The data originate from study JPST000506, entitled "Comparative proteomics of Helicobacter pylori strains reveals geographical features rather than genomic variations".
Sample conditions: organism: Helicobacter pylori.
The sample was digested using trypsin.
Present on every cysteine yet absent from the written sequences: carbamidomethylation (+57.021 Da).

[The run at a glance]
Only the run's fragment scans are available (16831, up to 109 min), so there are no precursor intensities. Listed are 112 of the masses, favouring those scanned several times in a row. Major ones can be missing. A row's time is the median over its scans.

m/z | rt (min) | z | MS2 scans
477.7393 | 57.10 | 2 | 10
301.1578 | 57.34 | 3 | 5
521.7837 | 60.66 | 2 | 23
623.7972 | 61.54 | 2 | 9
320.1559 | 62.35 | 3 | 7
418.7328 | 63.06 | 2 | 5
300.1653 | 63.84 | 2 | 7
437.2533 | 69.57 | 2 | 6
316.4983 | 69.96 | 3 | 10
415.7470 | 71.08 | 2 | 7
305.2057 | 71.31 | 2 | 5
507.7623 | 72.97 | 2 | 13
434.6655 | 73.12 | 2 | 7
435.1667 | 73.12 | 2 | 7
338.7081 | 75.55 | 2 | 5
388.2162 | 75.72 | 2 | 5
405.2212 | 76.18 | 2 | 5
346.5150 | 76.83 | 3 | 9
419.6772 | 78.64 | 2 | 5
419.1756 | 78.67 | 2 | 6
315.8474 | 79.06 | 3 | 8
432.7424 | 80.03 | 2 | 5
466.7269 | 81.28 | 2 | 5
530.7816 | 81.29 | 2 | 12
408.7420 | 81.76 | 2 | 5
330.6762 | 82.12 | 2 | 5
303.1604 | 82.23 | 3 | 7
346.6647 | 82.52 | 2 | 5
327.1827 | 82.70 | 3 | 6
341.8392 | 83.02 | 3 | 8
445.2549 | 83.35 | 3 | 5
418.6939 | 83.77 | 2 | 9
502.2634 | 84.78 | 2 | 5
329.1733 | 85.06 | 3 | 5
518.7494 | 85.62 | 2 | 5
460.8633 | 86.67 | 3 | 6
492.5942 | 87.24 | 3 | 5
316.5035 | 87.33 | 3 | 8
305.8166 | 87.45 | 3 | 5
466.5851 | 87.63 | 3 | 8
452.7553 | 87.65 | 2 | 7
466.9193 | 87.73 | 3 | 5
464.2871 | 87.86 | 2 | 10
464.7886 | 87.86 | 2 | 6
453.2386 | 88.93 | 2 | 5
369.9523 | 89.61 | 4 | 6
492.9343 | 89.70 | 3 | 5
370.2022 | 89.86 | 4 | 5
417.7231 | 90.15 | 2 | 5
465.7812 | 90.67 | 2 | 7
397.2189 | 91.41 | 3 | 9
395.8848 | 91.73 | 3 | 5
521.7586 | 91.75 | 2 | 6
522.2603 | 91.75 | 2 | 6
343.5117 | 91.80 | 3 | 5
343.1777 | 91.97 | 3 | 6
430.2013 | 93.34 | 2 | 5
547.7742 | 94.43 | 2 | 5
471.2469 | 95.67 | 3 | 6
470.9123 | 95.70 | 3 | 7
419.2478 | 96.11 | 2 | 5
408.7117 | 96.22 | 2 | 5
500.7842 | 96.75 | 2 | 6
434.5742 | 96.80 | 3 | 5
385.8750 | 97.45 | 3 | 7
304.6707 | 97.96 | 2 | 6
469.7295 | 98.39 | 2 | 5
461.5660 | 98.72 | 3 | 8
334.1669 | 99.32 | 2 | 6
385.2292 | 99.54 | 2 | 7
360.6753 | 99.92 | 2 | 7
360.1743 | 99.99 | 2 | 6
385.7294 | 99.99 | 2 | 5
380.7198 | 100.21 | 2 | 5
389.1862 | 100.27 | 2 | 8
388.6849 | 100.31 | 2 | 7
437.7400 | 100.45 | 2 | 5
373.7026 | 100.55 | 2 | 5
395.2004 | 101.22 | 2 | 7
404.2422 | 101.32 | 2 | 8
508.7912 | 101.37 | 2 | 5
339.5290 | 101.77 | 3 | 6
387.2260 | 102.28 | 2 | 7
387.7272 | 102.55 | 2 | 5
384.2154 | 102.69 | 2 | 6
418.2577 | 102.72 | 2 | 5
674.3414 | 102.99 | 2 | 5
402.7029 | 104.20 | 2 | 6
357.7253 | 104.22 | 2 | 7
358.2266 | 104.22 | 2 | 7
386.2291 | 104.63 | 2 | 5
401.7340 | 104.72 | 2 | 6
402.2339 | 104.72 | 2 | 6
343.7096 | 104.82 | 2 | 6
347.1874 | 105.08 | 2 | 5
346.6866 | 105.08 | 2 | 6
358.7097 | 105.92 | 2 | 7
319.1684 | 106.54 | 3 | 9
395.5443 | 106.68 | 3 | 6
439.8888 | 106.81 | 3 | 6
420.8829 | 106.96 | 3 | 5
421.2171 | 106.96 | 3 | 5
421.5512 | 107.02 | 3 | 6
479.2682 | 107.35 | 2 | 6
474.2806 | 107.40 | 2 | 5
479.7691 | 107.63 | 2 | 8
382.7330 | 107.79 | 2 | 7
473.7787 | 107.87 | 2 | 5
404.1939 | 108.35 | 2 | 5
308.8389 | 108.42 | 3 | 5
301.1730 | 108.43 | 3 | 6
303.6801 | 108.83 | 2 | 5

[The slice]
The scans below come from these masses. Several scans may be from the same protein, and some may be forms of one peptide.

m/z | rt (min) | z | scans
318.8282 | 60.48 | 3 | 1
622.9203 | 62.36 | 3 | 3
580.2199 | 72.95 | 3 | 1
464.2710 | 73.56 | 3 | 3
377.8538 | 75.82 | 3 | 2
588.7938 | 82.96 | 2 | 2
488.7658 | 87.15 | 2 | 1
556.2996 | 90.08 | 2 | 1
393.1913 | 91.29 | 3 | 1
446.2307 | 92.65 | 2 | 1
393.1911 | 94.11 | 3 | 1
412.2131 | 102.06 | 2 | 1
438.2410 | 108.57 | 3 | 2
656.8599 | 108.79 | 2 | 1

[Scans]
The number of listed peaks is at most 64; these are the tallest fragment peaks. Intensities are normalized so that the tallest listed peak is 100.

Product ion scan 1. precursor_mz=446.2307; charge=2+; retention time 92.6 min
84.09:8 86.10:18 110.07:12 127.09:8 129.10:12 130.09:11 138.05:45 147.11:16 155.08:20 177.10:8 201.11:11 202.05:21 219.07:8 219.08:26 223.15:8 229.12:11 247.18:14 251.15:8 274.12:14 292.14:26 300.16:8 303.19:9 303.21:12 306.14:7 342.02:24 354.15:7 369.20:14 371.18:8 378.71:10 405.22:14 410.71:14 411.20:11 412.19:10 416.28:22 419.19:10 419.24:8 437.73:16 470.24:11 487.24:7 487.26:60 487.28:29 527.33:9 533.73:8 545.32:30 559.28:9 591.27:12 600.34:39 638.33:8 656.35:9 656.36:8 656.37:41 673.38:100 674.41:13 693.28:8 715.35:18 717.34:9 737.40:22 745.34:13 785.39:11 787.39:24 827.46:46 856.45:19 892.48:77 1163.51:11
Suggested sequence: AM(+15.99)QEIGVK (confidence 0.99)
Marked peaks:
| m/z | ion |
|---|---|
| 130.09 | y1-17 |
| 147.11 | y1 |
| 219.08 | b2 |
| 410.71 | y7^2+ |
| 416.28 | y4 |
| 545.32 | y5 |
| 656.36 | y6-17 |
| 673.38 | y6 |
| 745.34 | b7 |

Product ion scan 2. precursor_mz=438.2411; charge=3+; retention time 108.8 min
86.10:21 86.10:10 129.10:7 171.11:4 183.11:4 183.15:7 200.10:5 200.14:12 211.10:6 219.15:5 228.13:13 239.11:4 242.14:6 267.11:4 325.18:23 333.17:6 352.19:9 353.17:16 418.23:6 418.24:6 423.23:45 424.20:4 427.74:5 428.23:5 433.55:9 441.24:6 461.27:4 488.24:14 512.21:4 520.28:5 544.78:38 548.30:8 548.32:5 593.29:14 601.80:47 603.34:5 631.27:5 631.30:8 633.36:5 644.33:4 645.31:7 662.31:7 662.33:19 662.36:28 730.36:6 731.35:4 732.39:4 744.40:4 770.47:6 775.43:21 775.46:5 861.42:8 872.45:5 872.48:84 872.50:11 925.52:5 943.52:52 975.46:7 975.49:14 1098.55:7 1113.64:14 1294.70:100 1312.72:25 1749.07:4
Suggested sequence: QAGLAPLNSKGEK (confidence 0.99)
Marked peaks:
| m/z | ion |
|---|---|
| 86.10 | Imm-L/I |
| 129.10 | y1-18 |
| 200.10 | b2 |
| 239.11 | b3-18 |
| 333.17 | y3 |
| 353.17 | b4-17 |
| 423.23 | b5-18 |
| 427.74 | y8-18^2+ |
| 428.23 | y8-17^2+ |
| 441.24 | b5 |
| 461.27 | y4 |
| 520.28 | b6-18 |
| 548.30 | y5 |
| 548.32 | y11-18^2+ |
| 633.36 | b7-18 |
| 644.33 | y6-18 |
| 645.31 | y6-17 |
| 662.36 | y6 |
| 775.43 | y7 |
| 872.48 | y8 |
| 925.52 | y9-18 |
| 943.52 | y9 |
| 1113.64 | y11 |
| 1312.72 | parent |

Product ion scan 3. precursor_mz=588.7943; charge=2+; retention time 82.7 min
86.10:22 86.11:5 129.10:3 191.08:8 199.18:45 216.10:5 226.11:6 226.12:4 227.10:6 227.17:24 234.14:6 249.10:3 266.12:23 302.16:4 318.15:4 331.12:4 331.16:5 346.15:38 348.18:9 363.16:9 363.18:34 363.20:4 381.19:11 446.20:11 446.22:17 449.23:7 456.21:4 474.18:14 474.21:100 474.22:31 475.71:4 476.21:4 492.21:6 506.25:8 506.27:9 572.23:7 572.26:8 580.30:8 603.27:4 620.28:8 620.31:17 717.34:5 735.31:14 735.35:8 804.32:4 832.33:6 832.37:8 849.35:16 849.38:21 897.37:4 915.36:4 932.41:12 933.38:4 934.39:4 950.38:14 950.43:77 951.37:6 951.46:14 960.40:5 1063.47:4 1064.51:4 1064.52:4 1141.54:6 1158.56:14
Suggested sequence: LLTNDNGTNSK (confidence 0.99)
Marked peaks:
| m/z | ion |
|---|---|
| 86.10 | Imm-L/I |
| 129.10 | y1-18 |
| 199.18 | a2 |
| 227.17 | b2 |
| 234.14 | y2 |
| 331.16 | y3-17 |
| 348.18 | y3 |
| 449.23 | y4 |
| 475.71 | y9^2+ |
| 476.21 | y9^2+ 13C |
| 506.25 | y5 |
| 603.27 | y6-17 |
| 620.31 | y6 |
| 735.31 | y7 |
| 832.33 | y8-17 |
| 849.38 | y8 |
| 932.41 | y9-18 |
| 933.38 | y9-17 |
| 934.39 | y9-17 13C |
| 950.43 | y9 |
| 1063.47 | y10 |

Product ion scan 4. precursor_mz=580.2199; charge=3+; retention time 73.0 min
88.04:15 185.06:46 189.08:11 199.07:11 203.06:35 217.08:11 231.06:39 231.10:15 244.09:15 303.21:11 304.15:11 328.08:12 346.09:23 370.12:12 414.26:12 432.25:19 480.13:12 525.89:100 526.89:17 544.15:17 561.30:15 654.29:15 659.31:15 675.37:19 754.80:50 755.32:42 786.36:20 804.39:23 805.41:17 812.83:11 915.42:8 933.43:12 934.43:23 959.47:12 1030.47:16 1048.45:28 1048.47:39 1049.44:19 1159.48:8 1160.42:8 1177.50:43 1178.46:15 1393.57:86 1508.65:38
Suggested sequence: DDDSEEDEENEERK (confidence 0.99)
Marked peaks:
| m/z | ion |
|---|---|
| 88.04 | a1 |
| 189.08 | int. SE-28 |
| 203.06 | a2 |
| 217.08 | int. SE |
| 231.06 | b2 |
| 328.08 | b3-18 |
| 346.09 | b3 |
| 432.25 | y3 |
| 544.15 | b5-18 |
| 561.30 | y4 |
| 754.80 | y12^2+ |
| 786.36 | y6-18 |
| 804.39 | y6 |
| 915.42 | y7-18 |
| 933.43 | y7 |
| 1048.45 | y8 |
| 1159.48 | y9-18 |
| 1177.50 | y9 |
| 1393.57 | y11 |

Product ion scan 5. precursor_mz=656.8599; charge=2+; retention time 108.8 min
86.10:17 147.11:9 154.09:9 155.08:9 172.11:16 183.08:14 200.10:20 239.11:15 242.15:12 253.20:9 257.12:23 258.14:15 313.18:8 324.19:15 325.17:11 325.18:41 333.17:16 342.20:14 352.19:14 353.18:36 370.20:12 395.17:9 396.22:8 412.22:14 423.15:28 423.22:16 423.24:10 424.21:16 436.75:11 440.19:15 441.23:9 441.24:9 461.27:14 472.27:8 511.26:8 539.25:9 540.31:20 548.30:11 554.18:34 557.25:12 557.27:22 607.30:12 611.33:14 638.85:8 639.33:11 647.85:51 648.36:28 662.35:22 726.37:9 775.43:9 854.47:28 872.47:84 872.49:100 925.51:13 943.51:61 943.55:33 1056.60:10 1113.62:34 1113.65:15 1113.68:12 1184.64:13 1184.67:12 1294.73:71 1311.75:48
Same neutral mass as scan 2, in a different charge state and at about the same time. Recurring here: scan 2's b5, y3, y4, y5, y6, y7, y8 and y9.
Suggested sequence: QAGLAPLNSKGEK (confidence 0.99)
Marked peaks:
| m/z | ion |
|---|---|
| 86.10 | Imm-L/I |
| 147.11 | y1 |
| 172.11 | a2 |
| 183.08 | b2-17 |
| 239.11 | b3-18 |
| 257.12 | b3 |
| 333.17 | y3 |
| 352.19 | b4-18 |
| 353.18 | b4-17 |
| 370.20 | b4 |
| 412.22 | int. PLNS |
| 423.24 | b5-18 |
| 424.21 | b5-17 |
| 436.75 | y8^2+ |
| 441.24 | b5 |
| 461.27 | y4 |
| 472.27 | y9^2+ |
| 540.31 | int. PLNSK |
| 548.30 | y5 |
| 648.36 | parent-17^2+ |
| 662.35 | y6 |
| 775.43 | y7 |
| 854.47 | y8-18 |
| 872.49 | y8 |
| 925.51 | y9-18 |
| 943.51 | y9 |
| 1056.60 | y10 |
| 1113.62 | y11 |
| 1184.67 | y12 |

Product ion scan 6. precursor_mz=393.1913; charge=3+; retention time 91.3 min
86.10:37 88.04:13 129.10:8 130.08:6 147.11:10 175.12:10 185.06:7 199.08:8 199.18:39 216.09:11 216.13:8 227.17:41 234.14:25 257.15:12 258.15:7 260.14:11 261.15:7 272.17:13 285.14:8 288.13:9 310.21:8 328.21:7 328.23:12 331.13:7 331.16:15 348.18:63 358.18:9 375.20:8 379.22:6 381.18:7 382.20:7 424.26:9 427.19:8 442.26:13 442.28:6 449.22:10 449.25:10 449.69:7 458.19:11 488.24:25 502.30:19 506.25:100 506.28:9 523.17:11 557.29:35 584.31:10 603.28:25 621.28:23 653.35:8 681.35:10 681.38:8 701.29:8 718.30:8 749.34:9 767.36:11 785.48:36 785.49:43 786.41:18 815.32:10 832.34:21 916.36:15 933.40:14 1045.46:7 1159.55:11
Relative to scan 3, the neutral mass is about 0.98 Da heavier. Shared peaks include scan 3's b2, y2, y3 and y5. Moved by the same mass: that scan's y6 to 621.28.
Suggested sequence: LLTNDN(+0.98)GTNSK (confidence 0.99)
Marked peaks:
| m/z | ion |
|---|---|
| 130.08 | y1-17 |
| 147.11 | y1 |
| 199.18 | a2 |
| 216.13 | y2-18 |
| 227.17 | b2 |
| 234.14 | y2 |
| 310.21 | b3-18 |
| 328.23 | b3 |
| 331.16 | y3-17 |
| 348.18 | y3 |
| 424.26 | b4-18 |
| 442.26 | b4 |
| 449.22 | y4 |
| 488.24 | y5-18 |
| 506.25 | y5 |
| 557.29 | b5 |
| 621.28 | y6 |
| 718.30 | y7-18 |
| 832.34 | y8-18 |
| 933.40 | y9-18 |

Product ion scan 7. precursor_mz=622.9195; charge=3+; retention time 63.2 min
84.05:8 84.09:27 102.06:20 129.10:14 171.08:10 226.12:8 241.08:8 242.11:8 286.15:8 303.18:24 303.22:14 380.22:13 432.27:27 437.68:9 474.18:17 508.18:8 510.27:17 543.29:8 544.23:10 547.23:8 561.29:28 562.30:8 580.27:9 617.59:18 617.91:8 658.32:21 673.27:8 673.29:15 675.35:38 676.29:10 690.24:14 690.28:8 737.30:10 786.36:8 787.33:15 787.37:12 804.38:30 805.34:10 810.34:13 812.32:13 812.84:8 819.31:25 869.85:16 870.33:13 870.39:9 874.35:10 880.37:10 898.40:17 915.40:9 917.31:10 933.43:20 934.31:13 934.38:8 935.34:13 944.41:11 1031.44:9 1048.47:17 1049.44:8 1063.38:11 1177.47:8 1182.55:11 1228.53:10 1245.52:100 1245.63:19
Compared with scan 4, this peptide measures about 128.10 Da heavier. The peaks in common include scan 4's y4, y6, y7 and y8. Shifted by that mass: scan 4's b3 to 474.18 (b4 here).
Suggested sequence: KDDDSEEDEENEERK (confidence 0.99)
Marked peaks:
| m/z | ion |
|---|---|
| 129.10 | y1-18 |
| 171.08 | b3-18^2+ |
| 226.12 | b2-18 |
| 303.22 | y2 |
| 432.27 | y3 |
| 474.18 | b4 |
| 543.29 | y4-18 |
| 561.29 | y4 |
| 658.32 | y5-17 |
| 675.35 | y5 |
| 690.28 | b6 |
| 787.37 | y6-17 |
| 804.38 | y6 |
| 812.32 | y13^2+ |
| 819.31 | b7 |
| 869.85 | y14^2+ |
| 917.31 | b8-17 |
| 933.43 | y7 |
| 1031.44 | y8-17 |
| 1048.47 | y8 |
| 1063.38 | b9 |

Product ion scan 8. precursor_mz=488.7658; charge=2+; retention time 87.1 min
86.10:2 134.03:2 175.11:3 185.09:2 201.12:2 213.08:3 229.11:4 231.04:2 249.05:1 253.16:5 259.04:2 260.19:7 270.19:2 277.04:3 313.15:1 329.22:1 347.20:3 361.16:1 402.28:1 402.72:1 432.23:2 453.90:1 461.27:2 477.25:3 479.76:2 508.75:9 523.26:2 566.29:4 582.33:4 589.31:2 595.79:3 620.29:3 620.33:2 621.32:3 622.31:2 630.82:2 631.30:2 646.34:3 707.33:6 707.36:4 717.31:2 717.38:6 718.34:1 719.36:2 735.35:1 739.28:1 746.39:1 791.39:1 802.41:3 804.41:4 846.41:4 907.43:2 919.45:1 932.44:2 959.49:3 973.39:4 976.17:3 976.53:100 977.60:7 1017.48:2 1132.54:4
Suggested sequence: LRSPQYGR (confidence 0.90)
Marked peaks:
| m/z | ion |
|---|---|
| 86.10 | Imm-L/I |
| 270.19 | b2 |
| 432.23 | y7^2+ |
| 479.76 | parent-18^2+ |
| 523.26 | y4 |
| 582.33 | b5 |
| 707.36 | y6 |
| 802.41 | b7 |
| 846.41 | y7-17 |
| 976.53 | parent |

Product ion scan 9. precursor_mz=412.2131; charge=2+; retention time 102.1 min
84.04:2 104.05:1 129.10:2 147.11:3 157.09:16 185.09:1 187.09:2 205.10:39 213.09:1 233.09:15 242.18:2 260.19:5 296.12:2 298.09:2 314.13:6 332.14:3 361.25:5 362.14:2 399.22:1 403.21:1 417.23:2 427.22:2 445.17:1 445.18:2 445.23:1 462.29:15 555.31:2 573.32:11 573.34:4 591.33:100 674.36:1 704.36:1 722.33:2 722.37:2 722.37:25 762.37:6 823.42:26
Suggested sequence: TMETTLK (confidence 0.99)
Marked peaks:
| m/z | ion |
|---|---|
| 84.04 | Imm-E-18 |
| 104.05 | Imm-M |
| 129.10 | y1-18 |
| 205.10 | a2 |
| 233.09 | b2 |
| 260.19 | y2 |
| 332.14 | int. ETT |
| 361.25 | y3 |
| 362.14 | b3 |
| 403.21 | parent-18^2+ |
| 445.18 | b4-18 |
| 462.29 | y4 |
| 573.32 | y5-18 |
| 591.33 | y5 |
| 704.36 | y6-18 |
| 722.37 | y6 |
| 823.42 | parent |

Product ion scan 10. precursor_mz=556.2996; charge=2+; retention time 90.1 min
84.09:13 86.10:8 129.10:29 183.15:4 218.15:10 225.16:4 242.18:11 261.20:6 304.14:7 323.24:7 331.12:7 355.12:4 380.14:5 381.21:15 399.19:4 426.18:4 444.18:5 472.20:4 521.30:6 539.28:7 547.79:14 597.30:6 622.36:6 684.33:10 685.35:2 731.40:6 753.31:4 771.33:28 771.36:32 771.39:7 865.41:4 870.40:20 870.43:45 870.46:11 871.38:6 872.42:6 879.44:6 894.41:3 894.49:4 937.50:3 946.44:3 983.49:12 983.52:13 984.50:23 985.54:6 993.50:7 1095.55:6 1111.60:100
Suggested sequence: KLVSSSEYAK (confidence 0.99)
Marked peaks:
| m/z | ion |
|---|---|
| 86.10 | Imm-L/I |
| 218.15 | y2 |
| 225.16 | b2-17 |
| 242.18 | b2 |
| 323.24 | b3-18 |
| 381.21 | y3 |
| 547.79 | parent-17^2+ |
| 597.30 | y5 |
| 684.33 | y6 |
| 731.40 | b7 |
| 771.36 | y7 |
| 870.43 | y8 |
| 983.52 | y9 |

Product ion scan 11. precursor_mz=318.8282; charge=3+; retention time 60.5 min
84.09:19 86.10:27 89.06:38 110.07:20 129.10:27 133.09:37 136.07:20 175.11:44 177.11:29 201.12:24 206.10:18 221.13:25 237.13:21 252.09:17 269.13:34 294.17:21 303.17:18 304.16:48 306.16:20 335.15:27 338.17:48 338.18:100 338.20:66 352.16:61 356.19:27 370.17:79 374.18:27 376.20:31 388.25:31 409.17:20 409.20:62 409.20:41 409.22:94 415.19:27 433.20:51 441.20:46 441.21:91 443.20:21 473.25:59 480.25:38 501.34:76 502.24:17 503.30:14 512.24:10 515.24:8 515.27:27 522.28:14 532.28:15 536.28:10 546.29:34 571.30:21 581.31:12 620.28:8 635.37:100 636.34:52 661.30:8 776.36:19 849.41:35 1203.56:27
Suggested sequence: RHDLEER (confidence 0.90)
Marked peaks:
| m/z | ion |
|---|---|
| 110.07 | Imm-H |
| 294.17 | b2 |
| 304.16 | y2 |
| 409.20 | b3 |
| 415.19 | y3-18 |
| 433.20 | y3 |
| 522.28 | b4 |
| 546.29 | y4 |

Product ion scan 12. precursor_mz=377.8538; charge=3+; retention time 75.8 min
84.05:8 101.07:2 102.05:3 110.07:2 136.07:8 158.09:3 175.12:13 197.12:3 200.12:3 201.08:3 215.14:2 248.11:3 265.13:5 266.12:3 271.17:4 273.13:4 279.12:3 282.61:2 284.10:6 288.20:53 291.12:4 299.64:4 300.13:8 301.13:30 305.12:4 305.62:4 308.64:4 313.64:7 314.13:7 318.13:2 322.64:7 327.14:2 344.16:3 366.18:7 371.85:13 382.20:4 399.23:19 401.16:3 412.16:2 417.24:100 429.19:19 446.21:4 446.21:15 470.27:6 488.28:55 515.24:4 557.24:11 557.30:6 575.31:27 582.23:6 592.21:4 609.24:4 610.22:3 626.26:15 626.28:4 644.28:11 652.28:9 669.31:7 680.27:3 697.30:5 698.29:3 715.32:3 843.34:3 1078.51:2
Suggested sequence: YHQQSAEIR (confidence 0.99)
Marked peaks:
| m/z | ion |
|---|---|
| 84.05 | Imm-E-18 |
| 101.07 | Imm-Q |
| 102.05 | Imm-E |
| 110.07 | Imm-H |
| 136.07 | Imm-Y |
| 158.09 | y1-17 |
| 175.12 | y1 |
| 200.12 | y3-18^2+ |
| 201.08 | int. AE |
| 266.12 | int. HQ |
| 271.17 | y2-17 |
| 273.13 | a2 |
| 279.12 | b4^2+ |
| 288.20 | y2 |
| 301.13 | b2 |
| 313.64 | b5-18^2+ |
| 314.13 | b5-17^2+ |
| 322.64 | b5^2+ |
| 371.85 | parent-18^3+ |
| 399.23 | y3-18 |
| 412.16 | b3-17 |
| 417.24 | y3 |
| 429.19 | b3 |
| 470.27 | y4-18 |
| 488.28 | y4 |
| 557.24 | b4 |
| 557.30 | y5-18 |
| 575.31 | y5 |
| 626.26 | b5-18 |
| 644.28 | b5 |
| 697.30 | b6-18 |
| 698.29 | b6-17 |
| 715.32 | b6 |

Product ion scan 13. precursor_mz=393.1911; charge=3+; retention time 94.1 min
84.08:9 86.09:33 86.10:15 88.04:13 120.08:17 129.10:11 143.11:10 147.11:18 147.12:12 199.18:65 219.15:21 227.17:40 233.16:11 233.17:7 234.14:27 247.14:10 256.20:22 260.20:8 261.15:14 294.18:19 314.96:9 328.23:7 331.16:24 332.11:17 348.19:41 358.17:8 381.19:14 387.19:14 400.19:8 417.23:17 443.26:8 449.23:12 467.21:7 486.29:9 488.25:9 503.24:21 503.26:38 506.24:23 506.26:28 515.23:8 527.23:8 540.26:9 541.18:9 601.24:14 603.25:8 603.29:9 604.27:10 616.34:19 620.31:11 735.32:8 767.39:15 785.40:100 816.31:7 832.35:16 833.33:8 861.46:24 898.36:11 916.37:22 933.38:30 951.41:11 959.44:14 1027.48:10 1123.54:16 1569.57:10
The same precursor as scan 6, but 3 min later. A modification may sit on another residue here, which would move the fragments between the two sites. Recurring here: that scan's b2, b3, y2, y3, y4 and y5.
Suggested sequence: LLTN(+0.98)DNGTNSK (confidence 0.85); else LLTNDN(+0.98)GTNSK (confidence 0.15)
These differ only in where the modification sits.
Marked peaks (first sequence):
| m/z | ion |
|---|---|
| 84.08 | Imm-K-17 |
| 86.09 | Imm-L/I |
| 129.10 | y1-18 |
| 227.17 | b2 |
| 234.14 | y2 |
| 328.23 | b3 |
| 331.16 | y3-17 |
| 332.11 | int. TN(+0.98)D |
| 348.19 | y3 |
| 387.19 | parent-18^3+ |
| 449.23 | y4 |
| 488.25 | y5-18 |
| 506.26 | y5 |
| 540.26 | b5-18 |
| 620.31 | y6 |
| 735.32 | y7 |
| 832.35 | y8-18 |
| 833.33 | y8-17 |
| 933.38 | y9-18 |
| 951.41 | y9 |

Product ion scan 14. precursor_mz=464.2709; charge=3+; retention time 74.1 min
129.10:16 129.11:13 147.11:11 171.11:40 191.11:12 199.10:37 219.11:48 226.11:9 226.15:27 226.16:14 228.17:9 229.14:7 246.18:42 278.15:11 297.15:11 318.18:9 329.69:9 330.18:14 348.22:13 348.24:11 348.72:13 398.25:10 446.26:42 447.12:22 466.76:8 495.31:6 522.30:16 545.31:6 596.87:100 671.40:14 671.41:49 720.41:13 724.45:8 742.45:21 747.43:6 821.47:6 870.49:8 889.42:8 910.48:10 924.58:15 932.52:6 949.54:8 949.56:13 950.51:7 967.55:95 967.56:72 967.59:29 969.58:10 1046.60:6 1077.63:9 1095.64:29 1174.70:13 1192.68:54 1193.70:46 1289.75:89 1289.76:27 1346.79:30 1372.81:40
Suggested sequence: TPPKPQAPKPTTK (confidence 0.99)
Marked peaks:
| m/z | ion |
|---|---|
| 147.11 | y1 |
| 171.11 | a2 |
| 278.15 | b3-18 |
| 446.26 | y4 |
| 522.30 | int. PKPQA |
| 596.87 | y11^2+ |
| 671.41 | y6 |
| 720.41 | b7 |
| 724.45 | y7-18 |
| 742.45 | y7 |
| 870.49 | y8 |
| 949.54 | y9-18 |
| 967.56 | y9 |
| 1077.63 | y10-18 |
| 1095.64 | y10 |
| 1174.70 | y11-18 |
| 1289.76 | y12 |

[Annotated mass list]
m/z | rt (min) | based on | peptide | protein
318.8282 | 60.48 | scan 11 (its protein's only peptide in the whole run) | RHDLEER | Plug domain-containing protein (A0ABD7CE17) (rests on one peptide)
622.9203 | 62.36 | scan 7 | KDDDSEEDEENEERK | rpoD
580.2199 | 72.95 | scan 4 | DDDSEEDEENEERK | rpoD
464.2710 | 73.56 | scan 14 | TPPKPQAPKPTTK | mrp
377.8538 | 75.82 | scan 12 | YHQQSAEIR | 5'-nucleotidase, lipoprotein e(P4) family (A0ABD7CDB6)
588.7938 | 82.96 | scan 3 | LLTNDNGTNSK | a variant or close relative of hopQ
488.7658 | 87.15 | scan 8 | LRSPQYGR | rpoD
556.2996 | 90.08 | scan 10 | KLVSSSEYAK | rpoD
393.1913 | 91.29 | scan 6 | LLTNDN(+0.98)GTNSK | a variant or close relative of hopQ
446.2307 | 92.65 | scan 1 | AM(+15.99)QEIGVK | a variant or close relative of mrp
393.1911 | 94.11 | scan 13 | LLTN(+0.98)DNGTNSK (site uncertain) | a variant or close relative of hopQ
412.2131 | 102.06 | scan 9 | TMETTLK | rpoD
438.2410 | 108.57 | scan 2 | QAGLAPLNSKGEK | hopQ
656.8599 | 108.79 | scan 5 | QAGLAPLNSKGEK | hopQ

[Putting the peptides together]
- Scans 1 and 14: 2 peptides of Iron-sulfur cluster carrier protein (mrp, O24999) or of its close relatives.
- Scans 2, 3, 5, 6 and 13: 2 peptides of HopQ (hopQ, Q3KRX2) or of its close relatives.
- Scans 4, 7, 8, 9 and 10: 5 peptides of RNA polymerase sigma factor RpoD (rpoD, Q9ZMY3). These scans cover residues 117-126, 250-264, 340-346 and 666-673 of its 681 residues.